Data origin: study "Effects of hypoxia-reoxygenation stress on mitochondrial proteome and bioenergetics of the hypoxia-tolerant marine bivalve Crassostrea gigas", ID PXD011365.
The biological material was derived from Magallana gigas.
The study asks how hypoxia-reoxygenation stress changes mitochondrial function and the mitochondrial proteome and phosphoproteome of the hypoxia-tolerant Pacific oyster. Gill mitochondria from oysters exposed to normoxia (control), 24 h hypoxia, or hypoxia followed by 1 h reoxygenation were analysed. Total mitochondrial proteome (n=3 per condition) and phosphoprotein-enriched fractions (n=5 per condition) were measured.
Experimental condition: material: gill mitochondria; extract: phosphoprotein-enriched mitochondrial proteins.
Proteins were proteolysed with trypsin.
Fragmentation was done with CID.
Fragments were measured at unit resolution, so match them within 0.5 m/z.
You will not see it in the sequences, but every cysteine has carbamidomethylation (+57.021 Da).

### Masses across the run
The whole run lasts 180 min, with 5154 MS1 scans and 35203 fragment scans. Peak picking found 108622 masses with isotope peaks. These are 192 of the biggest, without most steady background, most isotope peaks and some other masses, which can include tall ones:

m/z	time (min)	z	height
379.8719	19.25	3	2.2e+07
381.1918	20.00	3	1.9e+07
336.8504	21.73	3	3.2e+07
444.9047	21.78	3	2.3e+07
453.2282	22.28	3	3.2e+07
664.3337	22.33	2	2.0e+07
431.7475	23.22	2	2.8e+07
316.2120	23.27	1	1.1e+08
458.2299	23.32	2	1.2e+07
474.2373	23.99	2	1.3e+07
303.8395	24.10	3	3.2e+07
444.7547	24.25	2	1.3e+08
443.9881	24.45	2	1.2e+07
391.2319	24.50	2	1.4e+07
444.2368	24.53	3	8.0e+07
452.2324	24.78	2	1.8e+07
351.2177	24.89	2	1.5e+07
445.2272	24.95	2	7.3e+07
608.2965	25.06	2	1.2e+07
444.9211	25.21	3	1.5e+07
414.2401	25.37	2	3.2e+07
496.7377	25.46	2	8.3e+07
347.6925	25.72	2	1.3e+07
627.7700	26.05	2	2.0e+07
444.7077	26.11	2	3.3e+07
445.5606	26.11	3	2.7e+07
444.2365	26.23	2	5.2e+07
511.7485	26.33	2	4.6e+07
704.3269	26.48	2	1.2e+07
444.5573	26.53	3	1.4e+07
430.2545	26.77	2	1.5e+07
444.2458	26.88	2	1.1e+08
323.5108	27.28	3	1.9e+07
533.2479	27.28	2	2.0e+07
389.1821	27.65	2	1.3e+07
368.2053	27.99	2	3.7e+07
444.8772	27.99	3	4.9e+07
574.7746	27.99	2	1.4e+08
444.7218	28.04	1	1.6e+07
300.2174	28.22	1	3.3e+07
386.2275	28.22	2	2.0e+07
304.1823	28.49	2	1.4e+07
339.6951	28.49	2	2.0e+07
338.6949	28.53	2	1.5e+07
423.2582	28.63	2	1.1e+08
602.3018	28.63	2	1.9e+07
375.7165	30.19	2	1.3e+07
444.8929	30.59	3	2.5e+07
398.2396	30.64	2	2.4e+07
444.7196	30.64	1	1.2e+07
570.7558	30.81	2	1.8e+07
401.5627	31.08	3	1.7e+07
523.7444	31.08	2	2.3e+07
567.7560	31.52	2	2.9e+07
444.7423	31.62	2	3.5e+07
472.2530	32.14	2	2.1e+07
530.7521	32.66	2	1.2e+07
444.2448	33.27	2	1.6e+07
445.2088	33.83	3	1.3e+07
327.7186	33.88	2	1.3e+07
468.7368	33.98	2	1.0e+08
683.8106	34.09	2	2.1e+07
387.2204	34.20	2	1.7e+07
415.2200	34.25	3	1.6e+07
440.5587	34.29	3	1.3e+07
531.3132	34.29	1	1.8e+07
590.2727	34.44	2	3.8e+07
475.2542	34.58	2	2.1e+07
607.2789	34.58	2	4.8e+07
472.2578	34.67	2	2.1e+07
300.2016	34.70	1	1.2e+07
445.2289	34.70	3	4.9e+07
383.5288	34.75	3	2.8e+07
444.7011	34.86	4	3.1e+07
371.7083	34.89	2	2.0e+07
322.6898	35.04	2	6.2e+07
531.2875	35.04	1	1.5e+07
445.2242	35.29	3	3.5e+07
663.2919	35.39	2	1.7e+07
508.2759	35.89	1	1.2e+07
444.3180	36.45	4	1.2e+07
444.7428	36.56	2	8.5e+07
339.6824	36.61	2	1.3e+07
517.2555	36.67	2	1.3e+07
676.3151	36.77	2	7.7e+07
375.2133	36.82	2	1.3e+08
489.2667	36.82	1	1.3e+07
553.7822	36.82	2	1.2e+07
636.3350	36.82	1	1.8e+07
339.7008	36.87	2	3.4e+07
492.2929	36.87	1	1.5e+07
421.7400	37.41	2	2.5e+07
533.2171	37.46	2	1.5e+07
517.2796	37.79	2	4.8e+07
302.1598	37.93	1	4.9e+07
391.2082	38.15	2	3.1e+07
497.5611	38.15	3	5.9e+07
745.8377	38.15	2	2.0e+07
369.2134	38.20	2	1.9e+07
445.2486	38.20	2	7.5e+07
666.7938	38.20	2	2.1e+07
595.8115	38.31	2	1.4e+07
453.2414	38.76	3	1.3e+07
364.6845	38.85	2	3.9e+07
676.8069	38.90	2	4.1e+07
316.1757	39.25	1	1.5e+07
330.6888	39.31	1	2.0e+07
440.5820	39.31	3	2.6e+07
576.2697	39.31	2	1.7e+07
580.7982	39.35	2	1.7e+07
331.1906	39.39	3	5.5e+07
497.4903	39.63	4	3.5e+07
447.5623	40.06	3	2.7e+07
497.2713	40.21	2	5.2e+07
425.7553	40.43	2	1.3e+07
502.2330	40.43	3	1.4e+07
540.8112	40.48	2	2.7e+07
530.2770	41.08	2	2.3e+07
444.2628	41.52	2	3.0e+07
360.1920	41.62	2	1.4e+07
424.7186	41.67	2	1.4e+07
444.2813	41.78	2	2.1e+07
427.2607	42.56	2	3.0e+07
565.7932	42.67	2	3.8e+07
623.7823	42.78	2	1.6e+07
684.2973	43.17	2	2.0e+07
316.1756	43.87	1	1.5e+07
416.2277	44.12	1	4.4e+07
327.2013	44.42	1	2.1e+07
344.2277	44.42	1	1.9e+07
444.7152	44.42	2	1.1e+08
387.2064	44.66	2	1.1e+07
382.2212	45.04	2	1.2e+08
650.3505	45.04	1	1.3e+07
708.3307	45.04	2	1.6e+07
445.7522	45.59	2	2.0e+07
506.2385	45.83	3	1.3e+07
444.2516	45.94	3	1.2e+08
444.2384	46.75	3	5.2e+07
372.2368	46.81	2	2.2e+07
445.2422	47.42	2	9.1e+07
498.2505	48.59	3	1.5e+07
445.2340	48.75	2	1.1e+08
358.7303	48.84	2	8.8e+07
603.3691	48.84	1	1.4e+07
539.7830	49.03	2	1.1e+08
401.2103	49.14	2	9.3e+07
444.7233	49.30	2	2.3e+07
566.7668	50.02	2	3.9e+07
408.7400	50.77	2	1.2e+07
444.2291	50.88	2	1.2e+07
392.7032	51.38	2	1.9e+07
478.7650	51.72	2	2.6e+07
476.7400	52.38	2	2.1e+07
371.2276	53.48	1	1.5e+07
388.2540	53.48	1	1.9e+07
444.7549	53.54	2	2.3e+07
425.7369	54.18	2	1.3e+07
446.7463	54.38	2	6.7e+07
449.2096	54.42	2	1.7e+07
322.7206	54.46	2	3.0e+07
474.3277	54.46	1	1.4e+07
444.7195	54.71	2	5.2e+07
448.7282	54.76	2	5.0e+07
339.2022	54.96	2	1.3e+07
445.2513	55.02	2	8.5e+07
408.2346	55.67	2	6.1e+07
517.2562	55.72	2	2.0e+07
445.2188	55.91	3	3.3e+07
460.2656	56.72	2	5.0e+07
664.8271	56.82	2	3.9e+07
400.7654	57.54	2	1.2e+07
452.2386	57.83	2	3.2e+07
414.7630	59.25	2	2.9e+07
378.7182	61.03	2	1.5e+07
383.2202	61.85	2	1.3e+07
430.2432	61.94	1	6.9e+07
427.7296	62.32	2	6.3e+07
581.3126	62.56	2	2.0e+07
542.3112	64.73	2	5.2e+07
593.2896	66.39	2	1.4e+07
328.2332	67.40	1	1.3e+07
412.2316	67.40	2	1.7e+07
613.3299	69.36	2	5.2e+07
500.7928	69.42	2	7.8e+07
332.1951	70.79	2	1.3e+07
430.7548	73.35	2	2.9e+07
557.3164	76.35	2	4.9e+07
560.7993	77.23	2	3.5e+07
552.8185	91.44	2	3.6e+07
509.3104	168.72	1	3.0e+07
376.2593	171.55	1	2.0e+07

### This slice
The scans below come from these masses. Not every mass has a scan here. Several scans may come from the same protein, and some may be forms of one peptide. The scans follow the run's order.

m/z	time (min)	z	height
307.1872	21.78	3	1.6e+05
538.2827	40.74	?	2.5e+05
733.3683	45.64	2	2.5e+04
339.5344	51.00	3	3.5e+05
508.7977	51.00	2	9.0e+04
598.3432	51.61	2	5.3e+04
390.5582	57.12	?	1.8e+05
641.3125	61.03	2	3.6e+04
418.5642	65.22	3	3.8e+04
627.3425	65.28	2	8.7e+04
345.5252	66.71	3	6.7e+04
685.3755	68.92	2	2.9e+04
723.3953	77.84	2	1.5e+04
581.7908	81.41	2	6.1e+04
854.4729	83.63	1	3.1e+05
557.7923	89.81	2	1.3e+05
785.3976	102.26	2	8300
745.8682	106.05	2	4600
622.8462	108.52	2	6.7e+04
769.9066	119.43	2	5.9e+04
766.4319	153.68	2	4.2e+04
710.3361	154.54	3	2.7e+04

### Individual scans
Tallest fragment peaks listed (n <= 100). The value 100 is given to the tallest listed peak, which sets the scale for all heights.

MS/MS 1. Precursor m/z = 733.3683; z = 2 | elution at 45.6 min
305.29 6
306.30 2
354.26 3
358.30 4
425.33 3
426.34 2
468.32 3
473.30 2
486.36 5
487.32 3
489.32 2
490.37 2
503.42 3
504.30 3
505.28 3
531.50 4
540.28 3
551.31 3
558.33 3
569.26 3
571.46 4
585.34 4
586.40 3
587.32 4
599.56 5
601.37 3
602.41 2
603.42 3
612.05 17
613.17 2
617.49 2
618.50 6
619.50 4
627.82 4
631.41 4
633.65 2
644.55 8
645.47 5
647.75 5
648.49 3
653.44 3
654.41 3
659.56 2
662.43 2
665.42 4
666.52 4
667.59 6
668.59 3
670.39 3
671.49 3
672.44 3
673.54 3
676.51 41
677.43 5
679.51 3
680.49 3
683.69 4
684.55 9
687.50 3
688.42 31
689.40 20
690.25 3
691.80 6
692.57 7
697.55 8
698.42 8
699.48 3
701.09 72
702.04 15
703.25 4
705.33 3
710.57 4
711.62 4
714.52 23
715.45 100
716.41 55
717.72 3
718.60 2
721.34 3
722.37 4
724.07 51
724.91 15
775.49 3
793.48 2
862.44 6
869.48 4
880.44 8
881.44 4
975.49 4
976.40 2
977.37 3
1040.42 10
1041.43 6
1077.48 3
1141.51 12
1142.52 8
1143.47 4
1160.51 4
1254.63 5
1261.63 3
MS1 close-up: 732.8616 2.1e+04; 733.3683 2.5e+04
Fragment ions: parent-H2O++ 724.07 | y12++ 676.51 | y10 1141.51 | y9 1040.42 | y8 880.44 | y8-H2O 862.44 | y9 iso1 1041.43 | y3 305.29 | y11 1254.63 | b10 1160.51 | y6 665.42 | y8 iso1 881.44 | b5 585.34 | b11 1261.63 | y5 551.31 | b4 425.33 | y7 793.48
Top hit: LPLTCSQNM[Oxidation]VTGK picked at isotope +1 0.90

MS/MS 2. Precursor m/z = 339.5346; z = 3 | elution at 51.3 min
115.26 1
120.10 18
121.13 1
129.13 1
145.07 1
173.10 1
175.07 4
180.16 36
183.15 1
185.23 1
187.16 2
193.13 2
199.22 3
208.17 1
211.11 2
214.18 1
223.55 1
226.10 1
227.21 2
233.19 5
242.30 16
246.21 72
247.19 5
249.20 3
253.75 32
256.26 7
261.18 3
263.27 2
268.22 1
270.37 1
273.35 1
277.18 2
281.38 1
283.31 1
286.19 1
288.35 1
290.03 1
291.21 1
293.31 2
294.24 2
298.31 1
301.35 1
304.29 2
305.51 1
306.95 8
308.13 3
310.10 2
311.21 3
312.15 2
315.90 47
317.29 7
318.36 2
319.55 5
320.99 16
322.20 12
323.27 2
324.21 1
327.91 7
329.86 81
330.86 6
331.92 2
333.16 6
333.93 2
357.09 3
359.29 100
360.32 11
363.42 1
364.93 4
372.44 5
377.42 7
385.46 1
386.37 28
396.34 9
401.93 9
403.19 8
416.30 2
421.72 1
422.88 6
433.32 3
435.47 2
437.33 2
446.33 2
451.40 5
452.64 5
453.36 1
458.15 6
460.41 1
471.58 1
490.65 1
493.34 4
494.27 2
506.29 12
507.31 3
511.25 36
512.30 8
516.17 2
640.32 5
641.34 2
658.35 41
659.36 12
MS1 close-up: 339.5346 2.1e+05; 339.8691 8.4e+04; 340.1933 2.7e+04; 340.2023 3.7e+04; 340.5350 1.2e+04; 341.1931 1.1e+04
Fragment ions: y3 359.29 | b6++ 329.86 | y2 246.21 | b6 658.35 | y3++ 180.16 | b5 511.25 | y4++ 253.75 | b7++ 386.37 | Imm-F 120.10 | b6-H2O++ or b6-NH3++ 320.99 | b6 iso1 659.36 | y4 506.29 | y3 iso1 360.32 | b5 iso1 512.30 | b5++ 256.26 | y7++ 422.88 | y8++ 451.40 | b6-H2O 640.32 | y1 175.07 | y4 iso1 507.31 | b6-H2O iso1 641.34
Top hit: DGKPLFIAR 0.99

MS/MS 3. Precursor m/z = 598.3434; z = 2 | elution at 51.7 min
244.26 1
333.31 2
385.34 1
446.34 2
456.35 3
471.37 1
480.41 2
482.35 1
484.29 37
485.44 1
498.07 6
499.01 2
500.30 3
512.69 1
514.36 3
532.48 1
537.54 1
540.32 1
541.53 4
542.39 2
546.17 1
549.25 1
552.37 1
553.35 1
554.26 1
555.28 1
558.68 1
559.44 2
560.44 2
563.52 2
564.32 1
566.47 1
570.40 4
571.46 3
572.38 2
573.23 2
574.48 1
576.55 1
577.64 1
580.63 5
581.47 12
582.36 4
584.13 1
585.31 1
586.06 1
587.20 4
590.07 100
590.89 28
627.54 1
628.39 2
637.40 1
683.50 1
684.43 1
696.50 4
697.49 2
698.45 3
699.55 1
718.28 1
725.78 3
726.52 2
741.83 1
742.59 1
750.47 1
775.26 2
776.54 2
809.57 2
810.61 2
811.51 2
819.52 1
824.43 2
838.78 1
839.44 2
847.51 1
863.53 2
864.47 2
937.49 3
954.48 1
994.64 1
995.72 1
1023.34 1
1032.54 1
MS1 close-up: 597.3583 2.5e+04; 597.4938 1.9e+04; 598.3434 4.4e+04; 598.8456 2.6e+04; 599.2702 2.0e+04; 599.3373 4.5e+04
Fragment ions: y9++ 498.07 | y6 696.50 | y8 937.49 | b5 500.30 | y3 333.31 | y6 iso1 697.49 | y7 809.57
Top hit: NSGQLHLLSVK 0.99

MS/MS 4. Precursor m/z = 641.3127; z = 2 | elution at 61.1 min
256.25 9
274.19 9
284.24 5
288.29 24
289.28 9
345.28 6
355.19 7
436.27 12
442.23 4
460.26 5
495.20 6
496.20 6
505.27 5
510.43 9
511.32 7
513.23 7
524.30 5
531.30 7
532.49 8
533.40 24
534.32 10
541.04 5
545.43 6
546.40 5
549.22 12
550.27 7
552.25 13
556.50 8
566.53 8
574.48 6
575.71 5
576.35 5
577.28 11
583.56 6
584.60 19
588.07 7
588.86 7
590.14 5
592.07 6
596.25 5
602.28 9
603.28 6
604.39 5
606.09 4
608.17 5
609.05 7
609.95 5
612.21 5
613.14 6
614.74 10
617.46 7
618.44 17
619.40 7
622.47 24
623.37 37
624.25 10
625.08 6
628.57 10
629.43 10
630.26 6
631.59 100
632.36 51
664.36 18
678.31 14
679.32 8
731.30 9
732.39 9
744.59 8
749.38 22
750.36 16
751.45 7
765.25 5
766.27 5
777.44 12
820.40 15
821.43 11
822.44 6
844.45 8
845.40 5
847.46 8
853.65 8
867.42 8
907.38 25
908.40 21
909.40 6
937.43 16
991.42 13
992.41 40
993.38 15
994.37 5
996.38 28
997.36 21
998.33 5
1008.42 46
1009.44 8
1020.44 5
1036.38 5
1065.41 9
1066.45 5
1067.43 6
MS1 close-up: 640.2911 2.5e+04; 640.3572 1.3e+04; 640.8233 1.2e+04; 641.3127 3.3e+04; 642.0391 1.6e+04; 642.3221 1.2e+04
Fragment ions: y9 1008.42 | y6 664.36 | b5 618.44 | y8 937.43 | y9-NH3 991.42 | y7 777.44 | y5 577.28 | b2 274.19 | y9 iso1 1009.44 | b5 iso1 619.40 | b3 345.28 | b4 505.27
Top hit: LCACLSSTLEK 0.80

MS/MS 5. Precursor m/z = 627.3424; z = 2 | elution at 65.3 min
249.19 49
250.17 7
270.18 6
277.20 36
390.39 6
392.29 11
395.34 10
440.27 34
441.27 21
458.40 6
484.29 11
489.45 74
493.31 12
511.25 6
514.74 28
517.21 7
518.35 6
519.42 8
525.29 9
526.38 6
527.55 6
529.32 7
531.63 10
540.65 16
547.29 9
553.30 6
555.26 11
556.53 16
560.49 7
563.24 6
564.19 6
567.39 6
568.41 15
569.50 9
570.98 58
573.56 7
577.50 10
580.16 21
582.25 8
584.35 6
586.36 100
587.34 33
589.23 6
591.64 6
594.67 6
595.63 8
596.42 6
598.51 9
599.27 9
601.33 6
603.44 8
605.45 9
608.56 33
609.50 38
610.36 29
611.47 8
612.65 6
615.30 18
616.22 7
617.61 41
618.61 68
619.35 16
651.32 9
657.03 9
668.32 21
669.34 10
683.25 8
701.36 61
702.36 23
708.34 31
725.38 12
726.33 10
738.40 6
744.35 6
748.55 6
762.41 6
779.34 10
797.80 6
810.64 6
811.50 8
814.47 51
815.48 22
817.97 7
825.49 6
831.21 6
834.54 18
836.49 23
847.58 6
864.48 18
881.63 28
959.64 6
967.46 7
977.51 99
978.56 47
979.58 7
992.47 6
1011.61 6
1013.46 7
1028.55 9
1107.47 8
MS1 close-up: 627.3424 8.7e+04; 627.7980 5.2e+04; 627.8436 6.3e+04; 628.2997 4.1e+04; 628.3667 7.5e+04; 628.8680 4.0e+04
Fragment ions: y5 586.36 | y8 977.51 | y4 or y8++ 489.45 | parent-H2O++ 618.61 | y6 701.36 | y9++ 570.98 | y7 814.47 | a2 249.19 | y8 iso1 978.56 | b2 277.20 | b3 440.27 | y5 iso1 587.34 | y6 iso1 702.36 | a7 836.49 | y7 iso1 815.48 | b5 668.32 | b7 864.48 | b5 iso1 669.34 | a4 525.29 | b4 553.30 | b8 992.47 | y3 390.39
Top hit: LYYIDPVKDK 0.99

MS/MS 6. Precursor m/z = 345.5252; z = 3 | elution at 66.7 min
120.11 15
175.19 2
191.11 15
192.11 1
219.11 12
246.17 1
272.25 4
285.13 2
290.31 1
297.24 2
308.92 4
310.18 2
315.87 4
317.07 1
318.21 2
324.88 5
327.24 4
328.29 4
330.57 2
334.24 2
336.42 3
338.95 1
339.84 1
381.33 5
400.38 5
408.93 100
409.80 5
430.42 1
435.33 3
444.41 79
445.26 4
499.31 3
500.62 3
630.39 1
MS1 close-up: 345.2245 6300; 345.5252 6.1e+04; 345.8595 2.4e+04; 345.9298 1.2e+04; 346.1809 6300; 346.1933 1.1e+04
Fragment ions: y6++ 408.93 | y7++ 444.41 | Imm-F 120.11 | a2 191.11 | b2 219.11 | y3 400.38 | y2 272.25 | y5++ 315.87 | y4 499.31
Top hit: FAWMVKPR 0.99

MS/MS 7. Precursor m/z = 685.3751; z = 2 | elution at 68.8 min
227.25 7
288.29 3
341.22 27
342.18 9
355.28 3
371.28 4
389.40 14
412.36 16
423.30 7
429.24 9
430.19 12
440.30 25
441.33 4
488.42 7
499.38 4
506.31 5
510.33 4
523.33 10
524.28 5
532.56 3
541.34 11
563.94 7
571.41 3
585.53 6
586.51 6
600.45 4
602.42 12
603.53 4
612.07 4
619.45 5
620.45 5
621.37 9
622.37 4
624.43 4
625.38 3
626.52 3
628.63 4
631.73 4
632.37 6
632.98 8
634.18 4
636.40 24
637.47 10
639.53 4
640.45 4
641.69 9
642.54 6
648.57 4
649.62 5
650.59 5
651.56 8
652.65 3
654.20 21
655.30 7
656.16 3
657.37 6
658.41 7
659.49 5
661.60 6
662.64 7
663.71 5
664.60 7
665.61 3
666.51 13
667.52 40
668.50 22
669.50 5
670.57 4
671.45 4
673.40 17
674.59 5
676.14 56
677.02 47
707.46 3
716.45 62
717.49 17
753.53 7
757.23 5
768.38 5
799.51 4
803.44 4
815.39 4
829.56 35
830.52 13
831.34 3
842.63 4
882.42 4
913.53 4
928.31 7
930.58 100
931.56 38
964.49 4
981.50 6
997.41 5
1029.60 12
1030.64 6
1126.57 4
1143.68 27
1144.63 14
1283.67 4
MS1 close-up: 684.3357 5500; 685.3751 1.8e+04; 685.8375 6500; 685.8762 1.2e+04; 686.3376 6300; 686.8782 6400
Fragment ions: y8 930.58 | y6 716.45 | parent-H2O++ 676.14 | y8 iso1 931.56 | y7 829.56 | y10 1143.68 | b3 341.22 | b4 440.30 | b6-H2O 636.40 | y6 iso1 717.49 | a4 412.36 | y10 iso1 1144.63 | y3 389.40 | y7 iso1 830.52 | y5 602.42 | y9 1029.60 | b5 541.34 | b6-H2O iso1 637.47 | b5-H2O 523.33 | b2 227.25 | y4 488.42 | b4-NH3 423.30 | y9 iso1 1030.64 | b9 981.50 | b7 768.38 | b4 iso1 441.33 | b8 882.42 | b9-NH3 964.49 | y5 iso1 603.53 | y8-NH3 913.53 | y3-H2O 371.28 | y2 288.29
Top hit: PENVTINNVTLR 0.99

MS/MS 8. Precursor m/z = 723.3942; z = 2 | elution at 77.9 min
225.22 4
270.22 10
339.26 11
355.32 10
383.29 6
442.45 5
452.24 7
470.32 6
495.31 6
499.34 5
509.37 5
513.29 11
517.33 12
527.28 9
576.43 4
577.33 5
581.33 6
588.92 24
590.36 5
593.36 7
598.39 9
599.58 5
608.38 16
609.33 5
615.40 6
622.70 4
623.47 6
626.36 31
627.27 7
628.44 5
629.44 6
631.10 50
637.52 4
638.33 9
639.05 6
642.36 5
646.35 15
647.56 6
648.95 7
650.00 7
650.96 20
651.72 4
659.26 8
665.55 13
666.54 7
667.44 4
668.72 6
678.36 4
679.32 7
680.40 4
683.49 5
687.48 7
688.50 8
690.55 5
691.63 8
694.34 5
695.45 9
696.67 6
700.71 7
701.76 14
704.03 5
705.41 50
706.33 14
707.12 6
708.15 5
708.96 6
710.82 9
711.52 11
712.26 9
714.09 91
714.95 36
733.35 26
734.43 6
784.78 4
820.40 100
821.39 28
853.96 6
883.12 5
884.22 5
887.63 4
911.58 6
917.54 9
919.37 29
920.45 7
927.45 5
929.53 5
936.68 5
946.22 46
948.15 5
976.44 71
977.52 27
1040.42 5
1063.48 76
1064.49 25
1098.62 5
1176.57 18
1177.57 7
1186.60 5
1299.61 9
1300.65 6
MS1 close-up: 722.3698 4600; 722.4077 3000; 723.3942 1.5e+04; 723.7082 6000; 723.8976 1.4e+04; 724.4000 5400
Fragment ions: y7 820.40 | parent-H2O++ 714.09 | y10 1063.48 | y9 976.44 | b7 626.36 | y8 919.37 | y7 iso1 821.39 | y9 iso1 977.52 | y6 733.35 | y10 iso1 1064.49 | y11++ 588.92 | y11 1176.57 | b7-H2O 608.38 | y5 646.35 | y4 517.33 | b3 270.22 | a4 355.32 | y12++ 638.33 | b13 1299.61 | a7 598.39 | b8-H2O 695.45 | b6 527.28 | y8 iso1 920.45 | y11 iso1 1177.57 | b5-H2O 452.24 | b7 iso1 627.27 | b5 470.32 | b4 383.29 | b13 iso1 1300.65 | y6 iso1 734.43 | b12 1186.60 | b7-H2O iso1 609.33 | b6-H2O 509.37 | b10 929.53 | b11-H2O 1040.42
Top hit: IGVLSGVSSEEQLK 0.99

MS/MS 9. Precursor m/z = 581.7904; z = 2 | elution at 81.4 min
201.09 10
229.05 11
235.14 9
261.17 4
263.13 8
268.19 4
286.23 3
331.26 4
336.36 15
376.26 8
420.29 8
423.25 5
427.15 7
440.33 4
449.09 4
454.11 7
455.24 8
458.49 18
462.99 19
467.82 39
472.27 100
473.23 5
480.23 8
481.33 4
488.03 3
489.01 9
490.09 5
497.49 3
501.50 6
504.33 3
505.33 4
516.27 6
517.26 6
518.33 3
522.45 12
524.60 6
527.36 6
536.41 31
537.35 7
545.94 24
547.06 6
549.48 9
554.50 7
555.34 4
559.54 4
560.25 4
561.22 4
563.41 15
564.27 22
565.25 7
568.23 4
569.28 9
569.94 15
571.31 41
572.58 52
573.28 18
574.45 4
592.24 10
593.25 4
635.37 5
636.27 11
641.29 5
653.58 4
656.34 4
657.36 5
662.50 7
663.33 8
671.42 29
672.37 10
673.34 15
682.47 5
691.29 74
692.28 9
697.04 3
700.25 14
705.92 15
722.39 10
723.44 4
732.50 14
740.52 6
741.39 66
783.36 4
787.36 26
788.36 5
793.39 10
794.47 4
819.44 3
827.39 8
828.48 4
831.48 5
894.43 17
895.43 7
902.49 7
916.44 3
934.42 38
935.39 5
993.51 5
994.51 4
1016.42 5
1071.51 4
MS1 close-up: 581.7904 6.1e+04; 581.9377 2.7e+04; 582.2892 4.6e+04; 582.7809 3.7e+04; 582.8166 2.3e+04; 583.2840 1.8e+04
Fragment ions: y4 472.27 | b6 691.29 | parent-H2O++ 572.58 | y5 571.31 | y8++ 467.82 | y8 934.42 | y7 787.36 | a5 564.27 | b6-H2O 673.34 | y6 700.25 | b2 229.05 | a2 201.09 | b5 592.24 | b6 iso1 692.28 | b3 376.26 | a6 663.33 | y4-NH3 455.24 | b8 902.49 | y4 iso1 473.23 | b7 788.36 | y8 iso1 935.39 | b9 1016.42 | b5 iso1 593.25 | y2 261.17 | y8-H2O 916.44
Top hit: DIFSEVPNNK 0.99

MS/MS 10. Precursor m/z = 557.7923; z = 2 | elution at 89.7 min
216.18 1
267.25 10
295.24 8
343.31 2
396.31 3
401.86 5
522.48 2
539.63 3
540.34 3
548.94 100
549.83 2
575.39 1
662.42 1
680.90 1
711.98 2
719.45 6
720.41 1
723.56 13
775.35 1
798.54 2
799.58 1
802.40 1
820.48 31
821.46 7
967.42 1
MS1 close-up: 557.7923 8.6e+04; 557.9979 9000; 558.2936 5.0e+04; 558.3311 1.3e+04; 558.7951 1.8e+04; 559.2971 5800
Fragment ions: parent-H2O++ 548.94 | y8 820.48 | a2 267.25 | b2 295.24 | y8 iso1 821.46 | y7 719.45 | y8-H2O++ 401.86 | b3 396.31 | b5 540.34 | y7 iso1 720.41
Top hit: FFTGSIDSLK 0.99

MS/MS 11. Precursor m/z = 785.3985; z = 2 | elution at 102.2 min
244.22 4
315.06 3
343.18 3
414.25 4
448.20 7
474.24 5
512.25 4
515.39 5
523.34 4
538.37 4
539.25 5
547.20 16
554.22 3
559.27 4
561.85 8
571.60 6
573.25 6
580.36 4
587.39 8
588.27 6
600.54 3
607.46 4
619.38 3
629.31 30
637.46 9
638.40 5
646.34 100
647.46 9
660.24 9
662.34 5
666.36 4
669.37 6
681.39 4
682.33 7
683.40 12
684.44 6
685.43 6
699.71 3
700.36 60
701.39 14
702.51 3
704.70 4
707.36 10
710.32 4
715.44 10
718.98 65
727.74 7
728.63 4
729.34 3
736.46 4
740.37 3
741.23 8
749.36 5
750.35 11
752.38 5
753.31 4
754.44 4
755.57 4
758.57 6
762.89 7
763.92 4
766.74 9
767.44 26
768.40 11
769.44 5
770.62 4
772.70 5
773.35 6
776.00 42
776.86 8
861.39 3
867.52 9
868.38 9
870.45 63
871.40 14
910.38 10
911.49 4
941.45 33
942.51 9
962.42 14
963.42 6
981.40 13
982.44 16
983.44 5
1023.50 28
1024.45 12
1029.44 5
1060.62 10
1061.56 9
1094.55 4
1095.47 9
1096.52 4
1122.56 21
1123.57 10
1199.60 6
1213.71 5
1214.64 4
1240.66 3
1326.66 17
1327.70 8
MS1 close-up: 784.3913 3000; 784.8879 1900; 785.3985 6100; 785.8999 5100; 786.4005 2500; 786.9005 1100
Fragment ions: b13++ 718.98 | y8 870.45 | b6 700.36 | parent-H2O++ 776.00 | y9 941.45 | b5 629.31 | b9 1023.50 | b10 1122.56 | y5 547.20 | b6 iso1 701.39 | y8 iso1 871.40 | b12++ or b6-NH3 683.40 | b9 iso1 1024.45 | b8 910.38 | b10 iso1 1123.57 | y9 iso1 942.51 | y6 660.24 | b6-H2O 682.33 | y4 448.20 | y11-H2O 1199.60 | y7 773.35 | b8 iso1 911.49 | y3-H2O 315.06
Top hit: HSQYLAPLIVDQAD 0.99

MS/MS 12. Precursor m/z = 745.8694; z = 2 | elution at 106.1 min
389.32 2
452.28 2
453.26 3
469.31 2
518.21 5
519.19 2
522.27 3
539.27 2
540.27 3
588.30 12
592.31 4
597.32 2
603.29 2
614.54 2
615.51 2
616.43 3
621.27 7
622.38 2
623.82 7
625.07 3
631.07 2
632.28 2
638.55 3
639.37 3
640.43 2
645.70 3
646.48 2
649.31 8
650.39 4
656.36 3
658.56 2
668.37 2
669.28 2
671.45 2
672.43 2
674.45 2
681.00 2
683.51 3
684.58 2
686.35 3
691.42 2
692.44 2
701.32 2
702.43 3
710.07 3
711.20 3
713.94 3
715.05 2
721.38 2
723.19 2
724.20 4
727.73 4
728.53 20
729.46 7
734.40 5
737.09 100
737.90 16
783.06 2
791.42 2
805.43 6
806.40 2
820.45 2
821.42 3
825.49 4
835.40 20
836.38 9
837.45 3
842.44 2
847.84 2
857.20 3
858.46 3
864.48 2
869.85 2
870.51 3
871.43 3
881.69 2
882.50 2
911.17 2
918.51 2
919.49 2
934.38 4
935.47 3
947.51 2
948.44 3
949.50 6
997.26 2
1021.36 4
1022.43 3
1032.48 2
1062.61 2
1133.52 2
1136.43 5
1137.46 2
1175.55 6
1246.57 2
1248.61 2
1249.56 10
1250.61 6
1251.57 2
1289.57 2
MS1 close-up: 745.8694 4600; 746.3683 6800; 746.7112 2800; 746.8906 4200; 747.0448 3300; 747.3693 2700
Fragment ions: parent-H2O++ 737.09 | y7 835.40 | y11 1249.56 | y7 iso1 836.38 | y6 649.31 | y11 iso1 1250.61 | y5 518.21 | y10 1136.43 | y9 1021.36 | y8 934.38 | y6 iso1 650.39 | b4-NH3 453.26 | y9 iso1 1022.43 | b5-NH3 540.27 | b6 656.36 | y10 iso1 1137.46 | y4 389.32 | y6-NH3 632.28 | b5-H2O 539.27 | y5 iso1 519.19
Top hit: QILDSVWMEGNAK 0.99

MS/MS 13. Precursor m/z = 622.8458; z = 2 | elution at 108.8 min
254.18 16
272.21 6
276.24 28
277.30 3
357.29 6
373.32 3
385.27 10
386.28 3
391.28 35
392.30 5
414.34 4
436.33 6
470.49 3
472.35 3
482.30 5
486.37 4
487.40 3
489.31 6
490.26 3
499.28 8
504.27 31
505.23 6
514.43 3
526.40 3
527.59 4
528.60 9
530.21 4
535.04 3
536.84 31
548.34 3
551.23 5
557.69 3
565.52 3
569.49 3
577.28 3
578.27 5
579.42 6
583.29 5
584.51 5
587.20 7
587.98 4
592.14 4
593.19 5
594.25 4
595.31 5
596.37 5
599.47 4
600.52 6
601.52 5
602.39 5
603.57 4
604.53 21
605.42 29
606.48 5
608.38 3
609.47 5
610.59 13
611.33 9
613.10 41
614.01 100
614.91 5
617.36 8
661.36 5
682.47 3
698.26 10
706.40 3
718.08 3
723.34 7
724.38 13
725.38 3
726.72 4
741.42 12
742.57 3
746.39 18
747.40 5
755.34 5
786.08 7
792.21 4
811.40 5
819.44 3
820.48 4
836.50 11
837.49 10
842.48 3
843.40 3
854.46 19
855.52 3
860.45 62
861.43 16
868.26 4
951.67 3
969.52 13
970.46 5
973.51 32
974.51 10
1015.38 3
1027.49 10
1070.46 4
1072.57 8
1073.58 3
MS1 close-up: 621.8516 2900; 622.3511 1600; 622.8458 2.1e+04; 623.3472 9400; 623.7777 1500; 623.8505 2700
Fragment ions: parent-H2O++ 614.01 | y7 860.45 | y3 391.28 | y8 973.51 | y9++ 536.84 | y4 504.27 | y2 276.24 | b8 854.46 | y6 746.39 | y7 iso1 861.43 | b3-H2O 254.18 | b9 969.52 | b7-NH3 724.38 | b7 741.42 | b8-H2O 836.50 | b4 385.27 | y8 iso1 974.51 | b6-NH3 611.33 | y9 1072.57 | y5 617.36 | b5 499.28 | b3 272.21 | y4 iso1 505.23 | a4 357.29 | b9 iso1 970.46 | b5-NH3 482.30 | y3 iso1 392.30 | y6 iso1 747.40 | b8 iso1 855.52 | b7-NH3 iso1 725.38 | y9 iso1 1073.58 | y7-NH3 843.40 | b4 iso1 386.28 | b7 iso1 742.57 | y7-H2O 842.48
Top hit: ATVINELLDTR 0.99

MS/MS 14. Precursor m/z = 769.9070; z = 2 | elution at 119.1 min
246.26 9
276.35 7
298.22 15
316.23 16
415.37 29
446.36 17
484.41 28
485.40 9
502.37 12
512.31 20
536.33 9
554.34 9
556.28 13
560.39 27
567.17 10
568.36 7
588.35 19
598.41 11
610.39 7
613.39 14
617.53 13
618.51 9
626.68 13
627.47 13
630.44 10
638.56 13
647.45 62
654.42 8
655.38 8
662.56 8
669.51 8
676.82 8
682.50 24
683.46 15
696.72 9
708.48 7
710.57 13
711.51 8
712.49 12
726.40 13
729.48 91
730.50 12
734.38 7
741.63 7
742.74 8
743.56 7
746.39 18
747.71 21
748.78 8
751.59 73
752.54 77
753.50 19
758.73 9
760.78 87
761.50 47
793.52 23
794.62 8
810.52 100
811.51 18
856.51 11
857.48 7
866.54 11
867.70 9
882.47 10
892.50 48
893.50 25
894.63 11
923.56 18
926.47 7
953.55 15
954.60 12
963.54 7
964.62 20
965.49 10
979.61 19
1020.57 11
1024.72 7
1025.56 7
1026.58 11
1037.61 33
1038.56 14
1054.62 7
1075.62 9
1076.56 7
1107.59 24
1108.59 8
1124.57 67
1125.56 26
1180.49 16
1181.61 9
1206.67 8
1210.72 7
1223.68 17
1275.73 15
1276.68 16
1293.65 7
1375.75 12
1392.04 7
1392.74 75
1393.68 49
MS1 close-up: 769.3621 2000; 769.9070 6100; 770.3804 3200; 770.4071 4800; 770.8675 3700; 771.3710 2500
Fragment ions: y7 810.52 | b7 729.48 | parent-H2O++ 760.78 | b13 1392.74 | y10 1124.57 | y6 647.45 | b13 iso1 1393.68 | b8 892.50 | y9 1037.61 | b4 415.37 | y5 560.39 | y10 iso1 1125.56 | b8 iso1 893.50 | y10-NH3 1107.59 | y7-NH3 793.52 | b9 979.61 | a6 588.35 | y8 923.56 | y7 iso1 811.51 | y11 1223.68 | y4 446.36 | b3 316.23 | b12-NH3 1276.68 | b3-H2O 298.22 | b12-H2O 1275.73 | y9 iso1 1038.56 | b5 502.37 | b7 iso1 730.50 | b7-NH3 712.49 | b13-NH3 1375.75 | b6-H2O 598.41 | y9-NH3 1020.57 | y6-NH3 630.44 | y2 246.26 | b10-H2O 1075.62 | y11-NH3 1206.67 | y7-NH3 iso1 794.62 | y10-NH3 iso1 1108.59 | b12 1293.65
Top hit: [Acetyl]-SSVVSNLYSNSIVK 0.99

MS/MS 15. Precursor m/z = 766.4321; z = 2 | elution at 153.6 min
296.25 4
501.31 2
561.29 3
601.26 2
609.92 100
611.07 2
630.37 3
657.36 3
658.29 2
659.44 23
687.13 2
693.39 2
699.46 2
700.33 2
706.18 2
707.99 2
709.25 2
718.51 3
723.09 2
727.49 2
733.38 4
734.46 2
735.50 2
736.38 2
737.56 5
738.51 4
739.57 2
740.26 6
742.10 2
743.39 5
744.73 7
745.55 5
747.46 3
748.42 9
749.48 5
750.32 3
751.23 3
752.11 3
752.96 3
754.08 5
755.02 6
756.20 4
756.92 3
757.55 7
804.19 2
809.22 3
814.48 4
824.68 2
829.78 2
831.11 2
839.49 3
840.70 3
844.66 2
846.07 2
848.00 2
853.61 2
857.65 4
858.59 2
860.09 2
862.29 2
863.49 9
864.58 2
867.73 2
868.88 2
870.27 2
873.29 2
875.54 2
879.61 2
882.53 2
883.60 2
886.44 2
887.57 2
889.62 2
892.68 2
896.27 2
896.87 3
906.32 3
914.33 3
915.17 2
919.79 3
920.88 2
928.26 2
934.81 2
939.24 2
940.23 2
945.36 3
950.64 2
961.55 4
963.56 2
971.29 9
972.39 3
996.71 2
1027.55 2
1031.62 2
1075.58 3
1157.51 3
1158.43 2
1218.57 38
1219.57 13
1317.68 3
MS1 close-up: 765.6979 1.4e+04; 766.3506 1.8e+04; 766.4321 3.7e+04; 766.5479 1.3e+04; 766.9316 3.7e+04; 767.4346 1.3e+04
Fragment ions: y10++ 609.92 | y10 1218.57 | y11++ 659.44 | y10 iso1 1219.57 | y6 743.39 | y7 814.48 | b3-H2O 296.25 | y8 961.55 | b6 718.51 | y11 1317.68 | y5 630.37 | b9 1031.62 | y4 501.31
Top hit: ITVPCFALEQILK 0.99

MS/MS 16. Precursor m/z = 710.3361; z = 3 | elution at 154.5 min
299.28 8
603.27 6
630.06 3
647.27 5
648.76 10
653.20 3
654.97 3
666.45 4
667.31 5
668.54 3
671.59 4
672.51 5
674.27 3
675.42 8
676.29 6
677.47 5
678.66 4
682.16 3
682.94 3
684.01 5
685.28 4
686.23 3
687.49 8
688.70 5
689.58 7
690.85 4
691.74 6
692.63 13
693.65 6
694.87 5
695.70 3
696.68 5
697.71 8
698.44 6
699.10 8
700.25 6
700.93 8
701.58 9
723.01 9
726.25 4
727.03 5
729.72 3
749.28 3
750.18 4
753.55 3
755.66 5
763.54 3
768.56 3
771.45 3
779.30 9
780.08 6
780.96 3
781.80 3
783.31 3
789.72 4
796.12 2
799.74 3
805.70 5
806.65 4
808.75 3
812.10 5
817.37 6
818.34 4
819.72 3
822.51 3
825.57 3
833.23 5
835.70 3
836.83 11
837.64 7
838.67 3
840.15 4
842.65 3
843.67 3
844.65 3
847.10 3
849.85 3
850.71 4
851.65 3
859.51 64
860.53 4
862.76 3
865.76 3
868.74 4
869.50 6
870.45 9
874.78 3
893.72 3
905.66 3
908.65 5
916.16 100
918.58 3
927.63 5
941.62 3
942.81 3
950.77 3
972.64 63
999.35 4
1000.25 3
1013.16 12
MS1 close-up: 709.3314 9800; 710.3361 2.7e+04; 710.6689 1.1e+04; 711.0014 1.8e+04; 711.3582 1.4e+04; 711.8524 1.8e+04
Fragment ions: none
Top hit: none found

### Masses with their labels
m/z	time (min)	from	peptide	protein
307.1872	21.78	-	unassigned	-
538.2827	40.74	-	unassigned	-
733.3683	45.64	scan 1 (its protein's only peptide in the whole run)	LPLTCSQNM[Oxidation]VTGK picked at isotope +1	39S ribosomal protein L33, mitochondrial (K1Q4Q1) (rests on one peptide)
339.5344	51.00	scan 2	DGKPLFIAR	Natterin-4 (K1P329)
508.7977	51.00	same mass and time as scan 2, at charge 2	DGKPLFIAR	Natterin-4 (K1P329)
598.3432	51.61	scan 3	NSGQLHLLSVK	Copine-8 (A0A8W8LUJ9)
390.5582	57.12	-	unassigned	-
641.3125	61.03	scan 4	LCACLSSTLEK (uncertain)	Methyltransferase FkbM domain-containing protein (A0A8W8N470), if the peptide is right
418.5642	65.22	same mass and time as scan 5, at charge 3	LYYIDPVKDK	Nardilysin (A0A8W8J0G1)
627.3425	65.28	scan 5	LYYIDPVKDK	Nardilysin (A0A8W8J0G1)
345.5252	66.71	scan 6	FAWMVKPR	Mitochondrial pyruvate carrier (A0A8W8JL13)
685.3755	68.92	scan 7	PENVTINNVTLR	Choline dehydrogenase (A0A8W8K470)
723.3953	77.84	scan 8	IGVLSGVSSEEQLK	Choline dehydrogenase (A0A8W8K470)
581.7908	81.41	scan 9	DIFSEVPNNK	Nardilysin (A0A8W8J0G1)
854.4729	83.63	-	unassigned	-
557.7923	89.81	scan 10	FFTGSIDSLK	Nardilysin (A0A8W8J0G1)
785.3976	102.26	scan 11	HSQYLAPLIVDQAD	Outer dense fiber protein 3 (K1PSE7)
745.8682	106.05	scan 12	QILDSVWMEGNAK	Choline dehydrogenase (A0A8W8K470)
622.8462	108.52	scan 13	ATVINELLDTR	Nardilysin (A0A8W8J0G1)
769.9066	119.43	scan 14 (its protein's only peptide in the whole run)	[Acetyl]-SSVVSNLYSNSIVK	Mitochondrial import receptor subunit TOM20 homolog (K1PSL3) (rests on one peptide)
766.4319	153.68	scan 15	ITVPCFALEQILK	Methyltransferase FkbM domain-containing protein (A0A8W8N470)
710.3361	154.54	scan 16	unassigned	-

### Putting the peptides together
- Scans 5, 9, 10 and 13: 4 peptides of Nardilysin (A0A8W8J0G1, Magallana gigas). These scans cover residues 201-210, 256-265, 286-295 and 790-800 of its 1013 residues.
- Scans 7, 8 and 12: 3 peptides of Choline dehydrogenase (A0A8W8K470, Magallana gigas). These scans cover residues 56-67, 162-174 and 551-564 of its 1191 residues.